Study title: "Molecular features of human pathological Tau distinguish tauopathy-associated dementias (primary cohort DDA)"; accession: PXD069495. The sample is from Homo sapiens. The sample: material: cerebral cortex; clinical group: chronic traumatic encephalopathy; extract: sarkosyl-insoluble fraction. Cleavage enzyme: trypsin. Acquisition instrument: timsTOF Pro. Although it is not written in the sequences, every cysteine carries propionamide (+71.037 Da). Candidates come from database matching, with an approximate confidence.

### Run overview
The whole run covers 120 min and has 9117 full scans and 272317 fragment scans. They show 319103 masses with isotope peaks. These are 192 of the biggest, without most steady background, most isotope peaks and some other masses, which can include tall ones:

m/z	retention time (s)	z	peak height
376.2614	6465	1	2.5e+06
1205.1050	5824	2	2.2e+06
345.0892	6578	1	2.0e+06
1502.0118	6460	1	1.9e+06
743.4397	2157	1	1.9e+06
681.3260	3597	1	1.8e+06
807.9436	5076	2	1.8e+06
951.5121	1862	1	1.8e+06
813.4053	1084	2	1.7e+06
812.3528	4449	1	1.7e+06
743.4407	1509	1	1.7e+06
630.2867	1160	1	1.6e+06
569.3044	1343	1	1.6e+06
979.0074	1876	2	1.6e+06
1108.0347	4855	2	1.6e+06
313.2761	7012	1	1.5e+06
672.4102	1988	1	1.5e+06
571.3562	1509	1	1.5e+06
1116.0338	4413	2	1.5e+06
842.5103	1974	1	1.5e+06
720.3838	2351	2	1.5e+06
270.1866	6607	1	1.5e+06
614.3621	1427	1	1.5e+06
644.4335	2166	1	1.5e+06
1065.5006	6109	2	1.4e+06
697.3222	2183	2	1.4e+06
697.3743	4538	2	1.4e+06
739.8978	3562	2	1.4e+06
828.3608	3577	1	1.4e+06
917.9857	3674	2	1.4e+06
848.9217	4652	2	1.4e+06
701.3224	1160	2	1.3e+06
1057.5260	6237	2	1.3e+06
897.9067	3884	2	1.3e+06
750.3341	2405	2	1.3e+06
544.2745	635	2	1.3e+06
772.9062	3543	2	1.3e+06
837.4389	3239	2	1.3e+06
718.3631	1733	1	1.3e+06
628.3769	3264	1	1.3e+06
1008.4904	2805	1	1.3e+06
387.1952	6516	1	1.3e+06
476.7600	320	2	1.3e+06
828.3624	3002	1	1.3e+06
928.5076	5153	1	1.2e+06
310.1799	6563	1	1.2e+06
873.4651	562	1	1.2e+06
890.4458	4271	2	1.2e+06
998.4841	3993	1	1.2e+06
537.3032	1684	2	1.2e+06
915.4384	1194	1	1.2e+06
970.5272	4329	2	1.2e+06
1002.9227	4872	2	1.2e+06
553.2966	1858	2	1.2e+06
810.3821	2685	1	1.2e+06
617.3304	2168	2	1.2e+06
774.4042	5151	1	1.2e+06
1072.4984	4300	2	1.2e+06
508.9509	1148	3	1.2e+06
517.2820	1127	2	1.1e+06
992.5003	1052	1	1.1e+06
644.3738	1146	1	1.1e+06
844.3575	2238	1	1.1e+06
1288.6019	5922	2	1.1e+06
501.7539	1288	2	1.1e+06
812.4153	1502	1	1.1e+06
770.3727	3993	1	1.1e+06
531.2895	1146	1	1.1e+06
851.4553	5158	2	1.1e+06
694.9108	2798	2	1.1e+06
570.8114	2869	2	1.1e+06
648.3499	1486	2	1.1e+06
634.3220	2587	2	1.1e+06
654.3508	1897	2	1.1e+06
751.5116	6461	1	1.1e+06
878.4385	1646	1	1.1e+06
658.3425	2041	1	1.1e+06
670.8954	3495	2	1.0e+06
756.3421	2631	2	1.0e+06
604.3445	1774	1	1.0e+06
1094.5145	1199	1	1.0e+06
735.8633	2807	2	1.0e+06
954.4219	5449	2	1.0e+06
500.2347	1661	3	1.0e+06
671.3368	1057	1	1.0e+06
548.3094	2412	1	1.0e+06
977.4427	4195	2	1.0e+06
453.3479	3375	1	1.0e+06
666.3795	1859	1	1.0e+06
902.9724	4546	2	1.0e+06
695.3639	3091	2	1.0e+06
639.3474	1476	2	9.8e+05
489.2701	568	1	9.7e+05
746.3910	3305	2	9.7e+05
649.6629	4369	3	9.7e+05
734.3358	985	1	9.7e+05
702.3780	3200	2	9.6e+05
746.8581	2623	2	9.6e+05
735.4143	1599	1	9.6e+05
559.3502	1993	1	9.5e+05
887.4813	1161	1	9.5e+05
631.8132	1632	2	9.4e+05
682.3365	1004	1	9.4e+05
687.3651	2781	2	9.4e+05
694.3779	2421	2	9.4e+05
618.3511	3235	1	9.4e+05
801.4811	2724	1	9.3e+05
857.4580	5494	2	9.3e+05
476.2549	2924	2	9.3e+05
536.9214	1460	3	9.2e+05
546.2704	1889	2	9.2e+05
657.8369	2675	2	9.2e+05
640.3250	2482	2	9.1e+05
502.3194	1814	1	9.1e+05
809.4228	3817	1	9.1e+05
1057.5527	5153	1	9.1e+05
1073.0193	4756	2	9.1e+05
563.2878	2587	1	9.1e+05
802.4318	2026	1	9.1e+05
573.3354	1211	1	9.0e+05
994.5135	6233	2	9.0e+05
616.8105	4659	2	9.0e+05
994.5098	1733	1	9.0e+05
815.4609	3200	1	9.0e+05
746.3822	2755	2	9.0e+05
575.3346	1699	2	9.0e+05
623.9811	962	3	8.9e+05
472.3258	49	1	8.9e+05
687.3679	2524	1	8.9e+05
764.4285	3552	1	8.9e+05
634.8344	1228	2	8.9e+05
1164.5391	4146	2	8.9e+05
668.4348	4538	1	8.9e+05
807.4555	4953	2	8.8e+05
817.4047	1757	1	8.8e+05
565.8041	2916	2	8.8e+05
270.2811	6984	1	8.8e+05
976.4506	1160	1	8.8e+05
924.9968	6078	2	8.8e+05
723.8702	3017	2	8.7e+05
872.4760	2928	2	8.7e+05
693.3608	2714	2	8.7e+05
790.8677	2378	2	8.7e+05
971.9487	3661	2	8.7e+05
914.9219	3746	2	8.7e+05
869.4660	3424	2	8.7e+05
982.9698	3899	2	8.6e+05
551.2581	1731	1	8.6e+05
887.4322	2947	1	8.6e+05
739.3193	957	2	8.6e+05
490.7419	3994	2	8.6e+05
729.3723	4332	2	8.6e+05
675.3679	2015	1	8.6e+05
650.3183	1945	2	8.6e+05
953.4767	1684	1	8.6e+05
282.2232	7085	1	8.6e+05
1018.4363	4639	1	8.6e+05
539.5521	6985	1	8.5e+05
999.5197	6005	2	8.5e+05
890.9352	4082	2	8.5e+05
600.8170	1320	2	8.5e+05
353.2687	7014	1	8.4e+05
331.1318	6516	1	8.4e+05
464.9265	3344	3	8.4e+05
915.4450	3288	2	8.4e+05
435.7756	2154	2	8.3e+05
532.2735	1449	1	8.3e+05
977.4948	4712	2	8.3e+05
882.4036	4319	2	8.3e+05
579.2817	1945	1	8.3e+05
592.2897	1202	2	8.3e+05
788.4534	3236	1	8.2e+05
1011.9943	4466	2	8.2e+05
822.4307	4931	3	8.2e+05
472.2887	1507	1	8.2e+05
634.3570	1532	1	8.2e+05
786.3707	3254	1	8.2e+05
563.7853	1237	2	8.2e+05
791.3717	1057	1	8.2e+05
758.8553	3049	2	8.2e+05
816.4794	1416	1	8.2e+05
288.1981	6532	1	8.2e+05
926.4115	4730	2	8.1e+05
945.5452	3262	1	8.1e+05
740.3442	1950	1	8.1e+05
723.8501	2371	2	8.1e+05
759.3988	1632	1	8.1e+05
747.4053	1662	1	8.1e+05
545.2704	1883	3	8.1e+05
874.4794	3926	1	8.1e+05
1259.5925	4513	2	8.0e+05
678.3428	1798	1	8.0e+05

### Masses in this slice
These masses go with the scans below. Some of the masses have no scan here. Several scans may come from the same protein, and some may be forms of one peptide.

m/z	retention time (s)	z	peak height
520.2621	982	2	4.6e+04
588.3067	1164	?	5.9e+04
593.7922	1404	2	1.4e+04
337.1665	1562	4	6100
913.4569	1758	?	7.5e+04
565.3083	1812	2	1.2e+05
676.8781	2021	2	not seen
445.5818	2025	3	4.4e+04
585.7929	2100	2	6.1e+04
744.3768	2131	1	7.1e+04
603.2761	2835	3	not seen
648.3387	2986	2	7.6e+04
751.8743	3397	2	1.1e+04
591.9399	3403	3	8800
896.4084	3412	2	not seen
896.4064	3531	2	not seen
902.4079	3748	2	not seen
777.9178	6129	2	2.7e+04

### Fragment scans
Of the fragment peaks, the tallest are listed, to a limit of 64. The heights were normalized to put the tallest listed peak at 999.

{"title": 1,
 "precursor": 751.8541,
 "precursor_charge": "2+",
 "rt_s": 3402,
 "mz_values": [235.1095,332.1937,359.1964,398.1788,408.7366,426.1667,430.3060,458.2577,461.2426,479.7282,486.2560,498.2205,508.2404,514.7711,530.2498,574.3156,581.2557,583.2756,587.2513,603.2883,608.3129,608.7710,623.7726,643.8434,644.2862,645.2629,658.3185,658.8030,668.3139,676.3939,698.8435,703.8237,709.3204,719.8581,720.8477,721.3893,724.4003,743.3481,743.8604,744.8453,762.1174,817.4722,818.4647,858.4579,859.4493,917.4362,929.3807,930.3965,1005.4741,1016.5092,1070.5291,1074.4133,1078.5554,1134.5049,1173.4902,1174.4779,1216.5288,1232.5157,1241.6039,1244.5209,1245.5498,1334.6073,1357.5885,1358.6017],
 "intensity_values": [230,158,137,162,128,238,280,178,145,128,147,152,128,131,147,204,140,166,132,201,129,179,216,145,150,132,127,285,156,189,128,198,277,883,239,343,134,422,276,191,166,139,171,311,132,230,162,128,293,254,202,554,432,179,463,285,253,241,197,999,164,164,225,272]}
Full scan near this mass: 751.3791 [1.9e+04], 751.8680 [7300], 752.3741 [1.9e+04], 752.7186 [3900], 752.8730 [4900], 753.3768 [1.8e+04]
Peak assignments: y3 +NAK 332.1937 | y4 +E 461.2426 | y5 +L 574.3156 | y6 +F 721.3893 | y7 +H 858.4579 | y8 +M(ox) 1005.4741 | y9 +E 1134.5049 | y10 2+ +A 603.2883 | y11 +E 1334.6073 | b5 498.2205 | b6 +M(ox) 645.2629 | b8 +HF 929.3807 | y9-CH4SO 1070.5291 | y11-H2O 2+ 658.8030 | b6-CH4SO 581.2557 | p-CH4SO 2+ 719.8581 | p-NH3 2+ 743.3481
Peptide call: PAEAEM(ox)HFLENAK (prob. 99%)
From: Band 4.1-like protein 3 (EPB41L3, Q9Y2J2)

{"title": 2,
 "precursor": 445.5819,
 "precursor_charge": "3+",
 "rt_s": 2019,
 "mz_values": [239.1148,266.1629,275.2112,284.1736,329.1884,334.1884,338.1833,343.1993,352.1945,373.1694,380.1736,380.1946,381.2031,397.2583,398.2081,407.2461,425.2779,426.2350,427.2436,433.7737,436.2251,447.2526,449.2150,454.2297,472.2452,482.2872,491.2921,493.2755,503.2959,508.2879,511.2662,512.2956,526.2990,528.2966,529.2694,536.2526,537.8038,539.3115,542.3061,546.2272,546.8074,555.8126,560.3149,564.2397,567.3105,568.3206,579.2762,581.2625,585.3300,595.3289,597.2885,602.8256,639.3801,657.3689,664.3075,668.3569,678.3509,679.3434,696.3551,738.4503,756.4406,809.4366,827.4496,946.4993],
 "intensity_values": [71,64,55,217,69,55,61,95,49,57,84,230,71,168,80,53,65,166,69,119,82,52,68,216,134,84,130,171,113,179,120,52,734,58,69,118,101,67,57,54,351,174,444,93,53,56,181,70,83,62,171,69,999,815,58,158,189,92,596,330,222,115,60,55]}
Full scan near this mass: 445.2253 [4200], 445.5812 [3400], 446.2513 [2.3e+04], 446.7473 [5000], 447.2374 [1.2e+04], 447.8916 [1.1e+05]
Peak assignments: y2 +HK 284.1736 | y3 +L 397.2583 | y4 +E 526.2990 | y5 +I 639.3801 | y6 +V 738.4503 | y7 2+ +K 433.7737 | y8 2+ +D 491.2921 | y9 2+ +E 555.8126 | b5 597.2885 | b6 +V 696.3551 | b7 +I 809.4366 | y2-H2O 266.1629 | y4-H2O 508.2879 | y8-H2O 2+ 482.2872 | y9-H2O 2+ 546.8074 | b5-H2O 579.2762 | b6-H2O 678.3509 | internal DKV 343.1993 | internal EDK 373.1694 | internal ELH 380.1946 | internal IELH 493.2755
Peptide call: (pyro)-ELEDKVIELHK (prob. 70%); else something unlisted (prob. 30%)
From: Band 4.1-like protein 3 (EPB41L3, Q9Y2J2), if the peptide is right

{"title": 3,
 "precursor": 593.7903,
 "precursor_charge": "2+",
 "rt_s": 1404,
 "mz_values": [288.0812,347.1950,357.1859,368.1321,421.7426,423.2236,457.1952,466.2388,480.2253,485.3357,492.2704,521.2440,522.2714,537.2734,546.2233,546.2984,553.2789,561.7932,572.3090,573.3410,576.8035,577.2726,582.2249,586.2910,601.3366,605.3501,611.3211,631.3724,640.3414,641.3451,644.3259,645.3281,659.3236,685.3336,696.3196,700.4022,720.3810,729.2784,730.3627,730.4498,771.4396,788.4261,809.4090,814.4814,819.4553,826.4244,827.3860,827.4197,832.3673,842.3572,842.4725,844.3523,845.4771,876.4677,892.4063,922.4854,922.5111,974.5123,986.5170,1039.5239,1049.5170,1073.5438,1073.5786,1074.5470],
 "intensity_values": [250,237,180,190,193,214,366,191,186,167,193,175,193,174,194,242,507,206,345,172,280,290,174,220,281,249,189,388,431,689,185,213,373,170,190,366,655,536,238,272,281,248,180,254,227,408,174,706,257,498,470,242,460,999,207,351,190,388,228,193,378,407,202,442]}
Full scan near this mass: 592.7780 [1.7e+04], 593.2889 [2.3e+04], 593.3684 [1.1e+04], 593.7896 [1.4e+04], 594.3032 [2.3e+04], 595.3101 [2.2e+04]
Peak assignments: y4 492.2704 | y5 +L 605.3501 | y6 +D 720.3810 | y7 +V 819.4553 | y8 +G 876.4677 | y9 +Y 1039.5239 | b3 +M(ox)YG 368.1321 | b5 +VD 582.2249 | b7 +LH 832.3673 | p-CH4SO 2+ 561.7932
Peptide call: M(ox)YGVDLHHAK (prob. 99%)
From: Band 4.1-like protein 3 (EPB41L3, Q9Y2J2) (or a close relative)

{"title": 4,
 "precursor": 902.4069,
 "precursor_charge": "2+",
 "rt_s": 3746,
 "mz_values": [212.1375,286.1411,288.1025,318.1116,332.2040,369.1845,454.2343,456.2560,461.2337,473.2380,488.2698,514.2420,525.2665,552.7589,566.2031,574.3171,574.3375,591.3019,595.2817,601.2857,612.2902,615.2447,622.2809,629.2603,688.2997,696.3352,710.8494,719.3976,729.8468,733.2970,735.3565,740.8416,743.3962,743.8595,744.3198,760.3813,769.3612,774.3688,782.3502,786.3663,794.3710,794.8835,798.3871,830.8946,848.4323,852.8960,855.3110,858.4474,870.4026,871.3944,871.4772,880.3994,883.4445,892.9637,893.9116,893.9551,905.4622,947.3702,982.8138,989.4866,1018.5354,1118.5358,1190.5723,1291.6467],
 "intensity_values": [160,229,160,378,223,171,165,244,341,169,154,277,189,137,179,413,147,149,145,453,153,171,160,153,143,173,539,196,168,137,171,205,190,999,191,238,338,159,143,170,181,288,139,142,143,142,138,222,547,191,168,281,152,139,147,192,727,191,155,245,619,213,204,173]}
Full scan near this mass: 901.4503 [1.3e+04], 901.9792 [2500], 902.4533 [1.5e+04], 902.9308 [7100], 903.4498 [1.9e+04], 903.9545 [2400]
Compared with scan 1, this peptide measures about 301.11 Da heavier. Shared peaks include that scan's y4, y5 and y7.
Peak assignments: y4 461.2337 | y5 +L 574.3171 | y7 +HF 858.4474 | y8 +M 989.4866 | y9 +E 1118.5358 | y10 2+ +A 595.2817 | y13 2+ +PAE 743.8595 | y14 2+ +T 794.3710 | b3 +(fo)-GMT 318.1116 | b6 +PAE 615.2447 | internal PAEAEM 629.2603
Peptide call: (fo)-GMTPAEAEMHFLENAK (prob. 85%); else something unlisted (prob. 15%)
From: Band 4.1-like protein 3 (EPB41L3, Q9Y2J2)

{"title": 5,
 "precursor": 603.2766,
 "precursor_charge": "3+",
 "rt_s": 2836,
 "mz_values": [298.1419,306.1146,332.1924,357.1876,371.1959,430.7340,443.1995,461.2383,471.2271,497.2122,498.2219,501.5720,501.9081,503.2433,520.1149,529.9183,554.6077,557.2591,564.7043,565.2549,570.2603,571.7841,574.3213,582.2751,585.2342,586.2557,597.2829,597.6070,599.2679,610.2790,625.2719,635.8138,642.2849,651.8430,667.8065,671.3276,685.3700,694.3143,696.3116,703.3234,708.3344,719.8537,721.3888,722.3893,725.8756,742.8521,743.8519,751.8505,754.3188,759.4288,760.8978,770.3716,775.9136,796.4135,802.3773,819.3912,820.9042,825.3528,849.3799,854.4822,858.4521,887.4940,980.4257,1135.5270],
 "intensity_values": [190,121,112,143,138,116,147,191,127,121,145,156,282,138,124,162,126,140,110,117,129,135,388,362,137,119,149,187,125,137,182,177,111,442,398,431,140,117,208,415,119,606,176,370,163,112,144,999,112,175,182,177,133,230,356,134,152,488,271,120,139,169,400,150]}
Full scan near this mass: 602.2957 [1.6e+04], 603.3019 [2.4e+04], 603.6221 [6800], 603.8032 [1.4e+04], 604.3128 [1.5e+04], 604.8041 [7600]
Compared with scan 1, the neutral mass is about 305.11 Da heavier. Shared peaks include scan 1's y3, y4, y5, y6 and y7.
Peak assignments: y3 +NAK 332.1924 | y4 +E 461.2383 | y5 +L 574.3213 | y6 +F 721.3888 | y7 +H 858.4521 | y8 2+ +M(ox) 503.2433 | y11 2+ +EAE 667.8065 | y12 2+ +A 703.3234 | y13 2+ +P 751.8505 | y13 3+ 501.5720 | y14 2+ +T 802.3773 | b3 +GM(ox)T 306.1146 | y12-CH4SO 2+ 671.3276 | y12-H2O 2+ 694.3143 | y13-CH4SO 2+ 719.8537 | y13-H2O 2+ 742.8521 | y14-CH4SO 2+ 770.3716 | b6-H2O 585.2342 | internal PAE 298.1419 | internal PAEAE 498.2219 | y13 3+ 13C 501.9081
Peptide call: GM(ox)TPAEAEM(ox)HFLENAK (prob. 99%)
From: Band 4.1-like protein 3 (EPB41L3, Q9Y2J2)

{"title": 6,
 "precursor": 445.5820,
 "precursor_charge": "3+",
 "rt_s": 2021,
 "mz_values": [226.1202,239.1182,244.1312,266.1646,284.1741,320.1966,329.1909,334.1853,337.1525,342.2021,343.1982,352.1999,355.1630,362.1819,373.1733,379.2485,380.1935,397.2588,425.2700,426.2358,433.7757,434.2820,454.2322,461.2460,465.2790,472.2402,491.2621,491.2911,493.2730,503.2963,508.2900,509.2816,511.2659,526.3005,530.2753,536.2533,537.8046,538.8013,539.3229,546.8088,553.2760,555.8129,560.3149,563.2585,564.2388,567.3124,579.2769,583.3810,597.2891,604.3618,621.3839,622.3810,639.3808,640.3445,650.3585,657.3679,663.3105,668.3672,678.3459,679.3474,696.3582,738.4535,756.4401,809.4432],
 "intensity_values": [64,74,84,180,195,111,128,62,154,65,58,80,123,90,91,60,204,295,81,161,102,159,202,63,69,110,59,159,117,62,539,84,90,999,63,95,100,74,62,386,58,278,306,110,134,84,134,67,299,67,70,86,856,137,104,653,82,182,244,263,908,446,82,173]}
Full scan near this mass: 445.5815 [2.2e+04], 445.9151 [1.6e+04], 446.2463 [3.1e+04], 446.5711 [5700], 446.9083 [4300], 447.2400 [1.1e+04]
Peak assignments: y2 +HK 284.1741 | y3 +L 397.2588 | y4 +E 526.3005 | y5 +I 639.3808 | y5 2+ 320.1966 | y6 +V 738.4535 | y7 2+ +K 433.7757 | y8 2+ +D 491.2911 | y9 2+ +E 555.8129 | b5 597.2891 | b6 +V 696.3582 | b7 +I 809.4432 | y2-H2O 266.1646 | y3-H2O 379.2485 | y4-H2O 508.2900 | y9-H2O 2+ 546.8088 | b5-H2O 579.2769 | b6-H2O 678.3459 | a6 668.3672 | internal DK 244.1312 | internal VIE 342.2021 | internal DKV 343.1982 | internal EDK-H2O 355.1630 | internal ELH-H2O 362.1819 | internal EDK 373.1733 | internal ELH 380.1935 | internal EDKV 472.2402
Peptide call: (pyro)-ELEDKVIELHK (prob. 75%); else something unlisted (prob. 25%)
From: Band 4.1-like protein 3 (EPB41L3, Q9Y2J2), if the peptide is right

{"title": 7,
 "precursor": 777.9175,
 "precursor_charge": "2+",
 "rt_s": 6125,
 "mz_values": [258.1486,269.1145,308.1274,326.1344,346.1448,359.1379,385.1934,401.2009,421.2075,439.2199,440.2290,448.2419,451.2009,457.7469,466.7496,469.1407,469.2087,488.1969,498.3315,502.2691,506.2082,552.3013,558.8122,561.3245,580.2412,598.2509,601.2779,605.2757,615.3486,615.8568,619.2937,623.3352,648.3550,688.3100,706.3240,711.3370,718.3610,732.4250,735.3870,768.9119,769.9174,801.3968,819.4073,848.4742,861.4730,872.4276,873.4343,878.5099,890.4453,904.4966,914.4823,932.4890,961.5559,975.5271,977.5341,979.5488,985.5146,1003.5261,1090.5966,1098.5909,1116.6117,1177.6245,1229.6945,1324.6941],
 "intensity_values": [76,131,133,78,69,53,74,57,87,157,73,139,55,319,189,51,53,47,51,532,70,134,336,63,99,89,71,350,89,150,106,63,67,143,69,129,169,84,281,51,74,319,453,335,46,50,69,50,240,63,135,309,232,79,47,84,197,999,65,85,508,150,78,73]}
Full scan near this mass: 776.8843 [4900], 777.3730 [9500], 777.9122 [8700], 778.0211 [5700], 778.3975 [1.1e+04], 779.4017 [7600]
Peak assignments: y2 +SY 269.1145 | y3 +G 326.1344 | y4 +L 439.2199 | y5 +L 552.3013 | y6 +A 623.3352 | b3 +LPC 385.1934 | b5 +SF 619.2937 | b6 +V 718.3610 | b7 +T 819.4073 | b8 +L 932.4890 | b9 +A 1003.5261 | b10 +L 1116.6117 | b11 +L 1229.6945 | y3-H2O 308.1274 | y4-H2O 421.2075 | b5-H2O 601.2779 | b7-H2O 801.3968 | b8-H2O 914.4823 | b9-H2O 985.5146 | b10-H2O 1098.5909 | a8 904.4966 | a9 975.5271 | p-H2O 2+ 768.9119 | internal PCS 359.1379 | internal PCSF 506.2082 | internal PCSFV 605.2757 | internal PCSFVT 706.3240
Peptide call: LPCSFVTLALLGSY (prob. 99%)
From: Band 4.1-like protein 3 (EPB41L3, Q9Y2J2)

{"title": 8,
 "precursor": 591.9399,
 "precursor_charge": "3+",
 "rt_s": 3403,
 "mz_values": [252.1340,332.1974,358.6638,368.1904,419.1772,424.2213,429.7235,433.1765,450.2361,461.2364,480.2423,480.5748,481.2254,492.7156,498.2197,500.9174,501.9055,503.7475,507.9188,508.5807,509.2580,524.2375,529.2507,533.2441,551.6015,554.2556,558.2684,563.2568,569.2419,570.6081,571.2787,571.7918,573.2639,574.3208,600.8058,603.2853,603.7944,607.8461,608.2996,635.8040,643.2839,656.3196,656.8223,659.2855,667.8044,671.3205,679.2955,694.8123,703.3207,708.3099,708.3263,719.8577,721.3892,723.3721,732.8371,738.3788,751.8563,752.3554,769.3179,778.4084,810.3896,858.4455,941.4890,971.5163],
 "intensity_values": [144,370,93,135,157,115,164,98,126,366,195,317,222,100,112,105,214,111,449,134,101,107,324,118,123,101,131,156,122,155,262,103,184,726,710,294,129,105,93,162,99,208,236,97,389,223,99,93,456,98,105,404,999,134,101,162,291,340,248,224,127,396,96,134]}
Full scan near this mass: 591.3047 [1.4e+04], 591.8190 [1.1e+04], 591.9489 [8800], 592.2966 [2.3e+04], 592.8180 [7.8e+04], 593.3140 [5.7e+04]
Against scan 5, this peptide measures about 34.01 Da lighter. Recurring here: that scan's y3, y4, y5, y6, y7, y11 2+, y12 2+ and y13 2+.
Peak assignments: y3 +NAK 332.1974 | y4 +E 461.2364 | y5 +L 574.3208 | y6 +F 721.3892 | y7 +H 858.4455 | y7 2+ 429.7235 | y10 2+ +AEM(ox) 603.2853 | y11 2+ +E 667.8044 | y12 2+ +A 703.3207 | y13 2+ +P 751.8563 | y14 3+ +T(-h2o) 529.2507 | b6 569.2419 | b8 +AE 769.3179 | y8-CH4SO 941.4890 | y11-CH4SO 2+ 635.8040 | y11-NH3 2+ 659.2855 | y12-NH3 2+ 694.8123 | y13-CH4SO 2+ 719.8577 | p-CH4SO 3+ 570.6081 | internal T(-h2o)PA 252.1340 | internal PAEAE 498.2197 | y13 2+ 13C 752.3554
Peptide call: GMT(-h2o)PAEAEM(ox)HFLENAK (prob. 85%); else something unlisted (prob. 15%)
From: Band 4.1-like protein 3 (EPB41L3, Q9Y2J2)

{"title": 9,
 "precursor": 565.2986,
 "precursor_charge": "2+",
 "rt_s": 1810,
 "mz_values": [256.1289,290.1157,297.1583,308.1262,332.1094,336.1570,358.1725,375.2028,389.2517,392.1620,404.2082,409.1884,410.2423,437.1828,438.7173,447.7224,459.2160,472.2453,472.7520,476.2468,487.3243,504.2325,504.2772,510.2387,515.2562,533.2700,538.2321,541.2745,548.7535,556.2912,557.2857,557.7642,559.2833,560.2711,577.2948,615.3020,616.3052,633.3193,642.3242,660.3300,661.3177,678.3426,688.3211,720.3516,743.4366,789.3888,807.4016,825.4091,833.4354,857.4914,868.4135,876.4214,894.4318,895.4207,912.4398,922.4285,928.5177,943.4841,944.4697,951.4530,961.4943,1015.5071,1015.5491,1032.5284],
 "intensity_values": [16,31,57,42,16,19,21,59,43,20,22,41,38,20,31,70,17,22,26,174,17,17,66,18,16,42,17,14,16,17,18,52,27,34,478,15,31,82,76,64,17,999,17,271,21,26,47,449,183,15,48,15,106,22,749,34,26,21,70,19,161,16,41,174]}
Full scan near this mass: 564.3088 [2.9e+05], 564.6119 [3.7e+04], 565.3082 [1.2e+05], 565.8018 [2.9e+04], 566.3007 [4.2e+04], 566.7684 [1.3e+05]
Peak assignments: y3 +ITR 389.2517 | y4 +D 504.2772 | y5 +E 633.3193 | y6 +S 720.3516 | y7 +L 833.4354 | y8 +Q 961.4943 | y9 +A 1032.5284 | b3 +PAQ 297.1583 | b4 +L 410.2423 | y8-H2O 943.4841 | y8-NH3 944.4697 | y8-H2O 2+ 472.2453 | y9-NH3 1015.5071 | p-H2O 2+ 556.2912 | internal SED 332.1094
Peptide call: PAQLSEDITR (prob. 99%)
From: Band 4.1-like protein 3 (EPB41L3, Q9Y2J2)

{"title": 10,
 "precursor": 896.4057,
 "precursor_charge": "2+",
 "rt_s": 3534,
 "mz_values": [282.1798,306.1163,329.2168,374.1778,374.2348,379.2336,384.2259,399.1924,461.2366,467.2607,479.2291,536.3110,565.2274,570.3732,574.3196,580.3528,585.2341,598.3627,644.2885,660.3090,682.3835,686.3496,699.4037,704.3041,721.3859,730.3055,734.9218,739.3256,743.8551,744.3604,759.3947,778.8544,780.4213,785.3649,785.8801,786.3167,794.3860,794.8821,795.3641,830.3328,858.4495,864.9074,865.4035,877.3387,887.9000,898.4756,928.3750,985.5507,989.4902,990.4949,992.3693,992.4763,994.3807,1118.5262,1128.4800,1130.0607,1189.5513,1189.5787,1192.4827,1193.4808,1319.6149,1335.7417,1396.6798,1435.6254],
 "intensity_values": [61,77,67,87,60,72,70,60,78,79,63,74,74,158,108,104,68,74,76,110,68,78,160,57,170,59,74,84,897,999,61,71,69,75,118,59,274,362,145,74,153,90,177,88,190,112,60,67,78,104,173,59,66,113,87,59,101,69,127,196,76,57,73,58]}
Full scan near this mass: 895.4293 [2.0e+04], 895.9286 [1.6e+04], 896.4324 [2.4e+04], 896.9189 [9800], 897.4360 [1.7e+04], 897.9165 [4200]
Relative to scan 5, this peptide measures about 16.01 Da lighter. The peaks in common include that scan's b3, y4, y5, y6 and y7. Moved by the same mass, divided by the ion's charge: scan 5's y13 2+ to 743.8551, y14 2+ to 794.3860.
Peak assignments: y4 461.2366 | y5 +L 574.3196 | y6 +F 721.3859 | y7 +H 858.4495 | y8 +M 989.4902 | y9 +E 1118.5262 | y10 +A 1189.5787 | y13 2+ +PAE 743.8551 | y14 2+ +T 794.3860 | b3 +GM(ox)T 306.1163 | y14-H2O 2+ 785.3649 | b6-H2O 585.2341 | b8-CH4SO 739.3256 | p-NH3 2+ 887.9000 | y13 2+ 13C 744.3604 | y14 2+ 13C 794.8821
Peptide call: GM(ox)TPAEAEMHFLENAK (prob. 99%)
From: Band 4.1-like protein 3 (EPB41L3, Q9Y2J2)
Likely interfering peptide: TVVGQITVDM(ox)MYGGM(ox)R [z=2] - b7 699.4037 | y6 730.3055 | y7 877.3387 | y8 992.3693 | y10 1192.4827

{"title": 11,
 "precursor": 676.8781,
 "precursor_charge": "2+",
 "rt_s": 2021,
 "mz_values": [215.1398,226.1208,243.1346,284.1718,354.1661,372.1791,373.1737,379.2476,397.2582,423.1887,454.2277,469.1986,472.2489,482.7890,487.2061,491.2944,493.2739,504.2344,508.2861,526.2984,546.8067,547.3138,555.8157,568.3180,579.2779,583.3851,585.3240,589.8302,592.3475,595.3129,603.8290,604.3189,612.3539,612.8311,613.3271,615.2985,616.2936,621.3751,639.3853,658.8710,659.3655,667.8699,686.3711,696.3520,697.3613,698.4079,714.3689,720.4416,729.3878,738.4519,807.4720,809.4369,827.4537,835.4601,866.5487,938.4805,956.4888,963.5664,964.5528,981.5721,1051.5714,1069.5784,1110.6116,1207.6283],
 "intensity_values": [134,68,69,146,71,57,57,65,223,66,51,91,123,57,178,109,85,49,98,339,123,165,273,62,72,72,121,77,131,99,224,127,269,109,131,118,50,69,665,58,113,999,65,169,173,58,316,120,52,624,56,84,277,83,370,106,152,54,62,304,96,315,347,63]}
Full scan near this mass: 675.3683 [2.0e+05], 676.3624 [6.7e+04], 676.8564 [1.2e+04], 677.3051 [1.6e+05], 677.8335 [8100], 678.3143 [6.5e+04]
Peak assignments: y2 +HK 284.1718 | y3 +L 397.2582 | y4 +E 526.2984 | y5 +I 639.3853 | y6 +V 738.4519 | y7 +K 866.5487 | y8 +D 981.5721 | y8 2+ 491.2944 | y9 +E 1110.6116 | y9 2+ 555.8157 | y10 2+ +L 612.3539 | b2 +EL 243.1346 | b3 +E 372.1791 | b4 +D 487.2061 | b5 +K 615.2985 | b6 +V 714.3689 | b7 +I 827.4537 | b8 +E 956.4888 | b9 +L 1069.5784 | b10 2+ +H 603.8290 | y3-H2O 379.2476 | y4-H2O 508.2861 | y5-H2O 621.3751 | y6-H2O 720.4416 | y8-H2O 963.5664 | y8-NH3 964.5528 | y9-H2O 2+ 546.8067 | b3-H2O 354.1661 | b4-H2O 469.1986 | b6-H2O 696.3520 | b7-H2O 809.4369 | b8-H2O 938.4805 | b9-H2O 1051.5714 | b10-NH3 2+ 595.3129 | a2 215.1398 | a6 686.3711 | p-H2O 2+ 667.8699 | internal EDK 373.1737
Peptide call: ELEDKVIELHK (prob. 99%)
From: Band 4.1-like protein 3 (EPB41L3, Q9Y2J2)

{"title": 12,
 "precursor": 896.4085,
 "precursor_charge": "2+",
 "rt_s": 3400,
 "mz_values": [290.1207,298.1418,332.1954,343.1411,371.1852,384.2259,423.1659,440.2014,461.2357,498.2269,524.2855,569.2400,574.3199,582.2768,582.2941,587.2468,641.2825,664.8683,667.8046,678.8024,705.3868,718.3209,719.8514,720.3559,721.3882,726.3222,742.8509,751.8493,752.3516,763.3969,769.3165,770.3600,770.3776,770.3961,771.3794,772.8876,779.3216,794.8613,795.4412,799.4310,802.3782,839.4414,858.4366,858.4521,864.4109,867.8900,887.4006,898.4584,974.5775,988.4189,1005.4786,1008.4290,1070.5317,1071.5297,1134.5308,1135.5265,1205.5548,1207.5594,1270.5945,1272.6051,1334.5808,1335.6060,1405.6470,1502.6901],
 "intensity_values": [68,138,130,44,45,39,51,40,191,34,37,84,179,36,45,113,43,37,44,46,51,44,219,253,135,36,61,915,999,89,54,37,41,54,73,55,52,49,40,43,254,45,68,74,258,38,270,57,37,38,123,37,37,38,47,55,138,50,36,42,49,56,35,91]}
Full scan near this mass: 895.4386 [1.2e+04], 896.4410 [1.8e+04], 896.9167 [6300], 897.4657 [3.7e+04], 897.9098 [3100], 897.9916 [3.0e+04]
Same precursor as scan 10, but 2 min earlier. A modification may sit on another residue here, which would move the fragments between the two sites. The peaks in common include that scan's y4, y5, y6 and y7.
Peak assignments: y3 +NAK 332.1954 | y4 +E 461.2357 | y5 +L 574.3199 | y6 +F 721.3882 | y7 +H 858.4521 | y8 +M(ox) 1005.4786 | y9 +E 1134.5308 | y10 +A 1205.5548 | y11 +E 1334.5808 | y11 2+ 667.8046 | y12 +A 1405.6470 | y13 +P 1502.6901 | y13 2+ 751.8493 | y14 2+ +T 802.3782 | y15 2+ +M 867.8900 | b3 +GMT 290.1207 | b6 +PAE 587.2468 | y9-CH4SO 1070.5317 | y13-CH4SO 2+ 719.8514 | y13-H2O 2+ 742.8509 | y14-CH4SO 2+ 770.3776 | b5-H2O 440.2014 | b6-H2O 569.2400 | b8-H2O 769.3165 | b14-NH3 2+ 779.3216 | p-CH4SO 2+ 864.4109 | p-H2O 2+ 887.4006 | internal PAE 298.1418 | y13-CH4SO 2+ 13C 720.3559 | y13 2+ 13C 752.3516 | y9-CH4SO 13C 1071.5297 | y9 13C 1135.5265
Peptide call: GMTPAEAEM(ox)HFLENAK (prob. 99%)
From: Band 4.1-like protein 3 (EPB41L3, Q9Y2J2)

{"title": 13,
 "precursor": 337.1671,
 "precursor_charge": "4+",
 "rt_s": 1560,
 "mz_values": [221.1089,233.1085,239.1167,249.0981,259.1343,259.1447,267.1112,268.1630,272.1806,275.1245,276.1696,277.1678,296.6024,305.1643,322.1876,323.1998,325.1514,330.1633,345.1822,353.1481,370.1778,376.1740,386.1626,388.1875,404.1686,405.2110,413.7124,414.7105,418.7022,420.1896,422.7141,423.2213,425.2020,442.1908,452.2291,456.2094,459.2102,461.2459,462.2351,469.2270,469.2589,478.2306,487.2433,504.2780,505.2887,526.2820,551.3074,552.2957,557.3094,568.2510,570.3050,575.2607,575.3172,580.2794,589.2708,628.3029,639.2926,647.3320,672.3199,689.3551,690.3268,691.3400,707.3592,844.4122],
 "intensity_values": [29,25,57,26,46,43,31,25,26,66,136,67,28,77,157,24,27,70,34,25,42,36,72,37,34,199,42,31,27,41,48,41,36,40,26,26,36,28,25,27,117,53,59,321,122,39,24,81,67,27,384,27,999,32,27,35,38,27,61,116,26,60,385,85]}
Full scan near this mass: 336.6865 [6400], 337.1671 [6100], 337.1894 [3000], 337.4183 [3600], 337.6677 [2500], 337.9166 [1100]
Peak assignments: y2 +FR 322.1876 | y3 +F 469.2589 | y4 +T 570.3050 | y5 +H 707.3592 | y6 +H 844.4122 | y6 2+ 422.7141 | y7 2+ +E 487.2433 | b5 639.2926 | y2-NH3 305.1643 | y3-NH3 452.2291 | y4-H2O 552.2957 | y5-H2O 689.3551 | y5-NH3 690.3268 | y5-H2O 2+ 345.1822 | y6-H2O 2+ 413.7124 | y7-H2O 2+ 478.2306 | internal HHT 376.1740 | internal EHH 404.1686
Peptide call: VCVEHHTFFR (prob. 99%)
From: Band 4.1-like protein 3 (EPB41L3, Q9Y2J2) (or a close relative)

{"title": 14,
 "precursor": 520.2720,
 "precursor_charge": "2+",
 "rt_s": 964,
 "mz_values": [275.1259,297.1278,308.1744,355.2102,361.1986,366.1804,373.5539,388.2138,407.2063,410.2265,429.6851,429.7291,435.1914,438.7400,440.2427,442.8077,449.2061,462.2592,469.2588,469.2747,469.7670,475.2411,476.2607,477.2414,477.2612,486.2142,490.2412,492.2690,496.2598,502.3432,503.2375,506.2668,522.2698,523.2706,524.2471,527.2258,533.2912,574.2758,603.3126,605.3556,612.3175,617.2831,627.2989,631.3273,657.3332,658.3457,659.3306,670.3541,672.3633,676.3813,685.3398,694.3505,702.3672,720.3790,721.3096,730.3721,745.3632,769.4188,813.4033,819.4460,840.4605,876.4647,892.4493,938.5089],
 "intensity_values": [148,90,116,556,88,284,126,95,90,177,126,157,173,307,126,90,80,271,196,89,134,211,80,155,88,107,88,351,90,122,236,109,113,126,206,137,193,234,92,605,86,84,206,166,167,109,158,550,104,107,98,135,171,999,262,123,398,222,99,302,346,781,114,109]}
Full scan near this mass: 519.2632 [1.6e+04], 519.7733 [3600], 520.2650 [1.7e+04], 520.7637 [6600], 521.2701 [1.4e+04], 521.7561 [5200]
Against scan 3, this peptide measures about 147.04 Da lighter. Shared peaks include that scan's y4, y5, y6, y7 and y8. Moved by the same mass: that scan's b5 to 435.1914 (b4 here), b7 to 685.3398 (b6 here).
Peak assignments: y3 +HAK 355.2102 | y4 +H 492.2690 | y5 +L 605.3556 | y6 +D 720.3790 | y7 +V 819.4460 | y7 2+ 410.2265 | y8 +G 876.4647 | y8 2+ 438.7400 | b4 435.1914 | b6 +LH 685.3398 | y4-NH3 475.2411 | y6-H2O 702.3672 | y8-H2O 2+ 429.7291 | a6 657.3332 | internal DLH 366.1804 | internal DLHH 503.2375
Peptide call: YGVDLHHAK (prob. 99%)
From: Band 4.1-like protein 3 (EPB41L3, Q9Y2J2) (or a close relative)

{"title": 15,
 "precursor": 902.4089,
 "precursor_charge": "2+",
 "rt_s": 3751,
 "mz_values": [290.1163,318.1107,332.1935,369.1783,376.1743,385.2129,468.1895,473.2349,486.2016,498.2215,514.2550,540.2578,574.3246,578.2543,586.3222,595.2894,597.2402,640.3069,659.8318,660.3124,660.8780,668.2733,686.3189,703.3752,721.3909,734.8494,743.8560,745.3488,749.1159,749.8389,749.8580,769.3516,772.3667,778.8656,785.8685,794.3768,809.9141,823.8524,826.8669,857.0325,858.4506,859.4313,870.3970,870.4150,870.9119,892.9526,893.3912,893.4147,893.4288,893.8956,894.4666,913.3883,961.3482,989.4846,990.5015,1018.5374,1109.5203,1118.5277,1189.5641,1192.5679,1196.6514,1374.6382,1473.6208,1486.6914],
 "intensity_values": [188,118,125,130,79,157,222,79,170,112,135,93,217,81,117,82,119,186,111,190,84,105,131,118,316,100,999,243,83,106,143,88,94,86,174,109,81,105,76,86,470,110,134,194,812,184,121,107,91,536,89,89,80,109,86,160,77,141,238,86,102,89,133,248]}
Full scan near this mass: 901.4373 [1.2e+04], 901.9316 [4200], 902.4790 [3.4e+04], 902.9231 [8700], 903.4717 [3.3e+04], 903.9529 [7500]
Same precursor as scan 4 and at about the same time. Recurring here: that scan's b3, y5, y7, y8, y9, y10 2+, y13 2+ and y14 2+.
Peak assignments: y3 +NAK 332.1935 | y5 +LE 574.3246 | y6 +F 721.3909 | y7 +H 858.4506 | y8 +M 989.4846 | y9 +E 1118.5277 | y10 +A 1189.5641 | y10 2+ 595.2894 | y13 +PAE 1486.6914 | y13 2+ 743.8560 | y14 2+ +T 794.3768 | b3 +(fo)-GMT 318.1107 | b5 +PA 486.2016 | y6-H2O 703.3752 | y12-H2O 2+ 686.3189 | y13-H2O 2+ 734.8494 | y14-NH3 2+ 785.8685 | b5-H2O 468.1895 | b6-H2O 597.2402 | b7-H2O 668.2733 | a3 290.1163 | p-H2O 2+ 893.3912 | p-NH3 2+ 893.8956 | internal PAEA 369.1783 | internal PAEAE 498.2215
Peptide call: (fo)-GMTPAEAEMHFLENAK (prob. 80%); else something unlisted (prob. 20%)
From: Band 4.1-like protein 3 (EPB41L3, Q9Y2J2), if the peptide is right

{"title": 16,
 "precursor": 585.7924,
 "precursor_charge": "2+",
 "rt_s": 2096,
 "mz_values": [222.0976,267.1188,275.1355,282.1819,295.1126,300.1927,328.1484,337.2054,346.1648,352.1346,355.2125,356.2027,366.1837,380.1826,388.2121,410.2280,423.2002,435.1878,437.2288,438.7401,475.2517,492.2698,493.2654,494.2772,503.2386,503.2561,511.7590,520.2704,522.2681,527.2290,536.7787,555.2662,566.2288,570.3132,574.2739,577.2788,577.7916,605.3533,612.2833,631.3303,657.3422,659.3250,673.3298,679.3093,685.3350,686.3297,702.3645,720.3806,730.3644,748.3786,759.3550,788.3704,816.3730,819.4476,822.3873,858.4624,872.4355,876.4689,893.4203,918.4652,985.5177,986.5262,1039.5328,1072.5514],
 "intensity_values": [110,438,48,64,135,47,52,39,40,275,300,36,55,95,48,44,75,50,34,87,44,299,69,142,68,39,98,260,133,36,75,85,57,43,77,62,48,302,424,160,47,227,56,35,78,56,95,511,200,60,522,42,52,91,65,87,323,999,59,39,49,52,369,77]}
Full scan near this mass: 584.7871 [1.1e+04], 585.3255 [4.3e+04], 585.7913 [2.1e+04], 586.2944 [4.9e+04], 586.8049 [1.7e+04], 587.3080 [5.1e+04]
Compared with scan 3, this peptide measures about 16.00 Da lighter. Shared peaks include scan 3's y4, y5, y6, y7, y8 and y9. Moved by the same mass: scan 3's b3 to 352.1346, b5 to 566.2288, b7 to 816.3730.
Peak assignments: y3 +HAK 355.2125 | y4 +H 492.2698 | y5 +L 605.3533 | y6 +D 720.3806 | y7 +V 819.4476 | y7 2+ 410.2280 | y8 +G 876.4689 | y8 2+ 438.7401 | y9 +Y 1039.5328 | y9 2+ 520.2704 | b2 +MY 295.1126 | b3 +G 352.1346 | b5 +VD 566.2288 | b6 +L 679.3093 | b7 +H 816.3730 | y6-H2O 702.3645 | y8-H2O 858.4624 | y9-NH3 2+ 511.7590 | a2 267.1188 | p-NH3 2+ 577.2788 | internal HHA 346.1648 | internal LHH 388.2121 | internal YGVD 435.1878 | internal DLHH 503.2386
Peptide call: MYGVDLHHAK (prob. 99%)
From: Band 4.1-like protein 3 (EPB41L3, Q9Y2J2) (or a close relative)

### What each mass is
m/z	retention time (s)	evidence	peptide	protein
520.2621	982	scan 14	YGVDLHHAK	EPB41L3 (or a close relative)
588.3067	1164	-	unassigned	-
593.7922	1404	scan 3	M(ox)YGVDLHHAK	EPB41L3 (or a close relative)
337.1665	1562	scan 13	VCVEHHTFFR	EPB41L3 (or a close relative)
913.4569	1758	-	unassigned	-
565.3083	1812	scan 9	PAQLSEDITR	EPB41L3
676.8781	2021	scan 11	ELEDKVIELHK	EPB41L3
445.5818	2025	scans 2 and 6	(pyro)-ELEDKVIELHK (uncertain)	EPB41L3, if the peptide is right
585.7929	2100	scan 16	MYGVDLHHAK	EPB41L3 (or a close relative)
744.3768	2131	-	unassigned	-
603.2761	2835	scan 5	GM(ox)TPAEAEM(ox)HFLENAK	EPB41L3
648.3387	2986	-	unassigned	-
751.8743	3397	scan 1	PAEAEM(ox)HFLENAK	EPB41L3
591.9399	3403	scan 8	GMT(-h2o)PAEAEM(ox)HFLENAK	EPB41L3
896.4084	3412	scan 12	GMTPAEAEM(ox)HFLENAK	EPB41L3
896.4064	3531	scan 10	GM(ox)TPAEAEMHFLENAK	EPB41L3
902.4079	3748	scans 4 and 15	(fo)-GMTPAEAEMHFLENAK	EPB41L3
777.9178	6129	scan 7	LPCSFVTLALLGSY	EPB41L3

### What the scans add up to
- Scans 1, 3, 4, 5, 7, 8, 9, 10, 11, 12, 13, 14 and 16: 8 peptides of Band 4.1-like protein 3 (EPB41L3, Q9Y2J2). These scans cover residues 193-202, 218-231, 262-272, 276-291, 295-304 and 379-388 of its 1087 residues. 3 of the peptides could also come from a close relative. Scans 2, 6 and 15 may belong here too.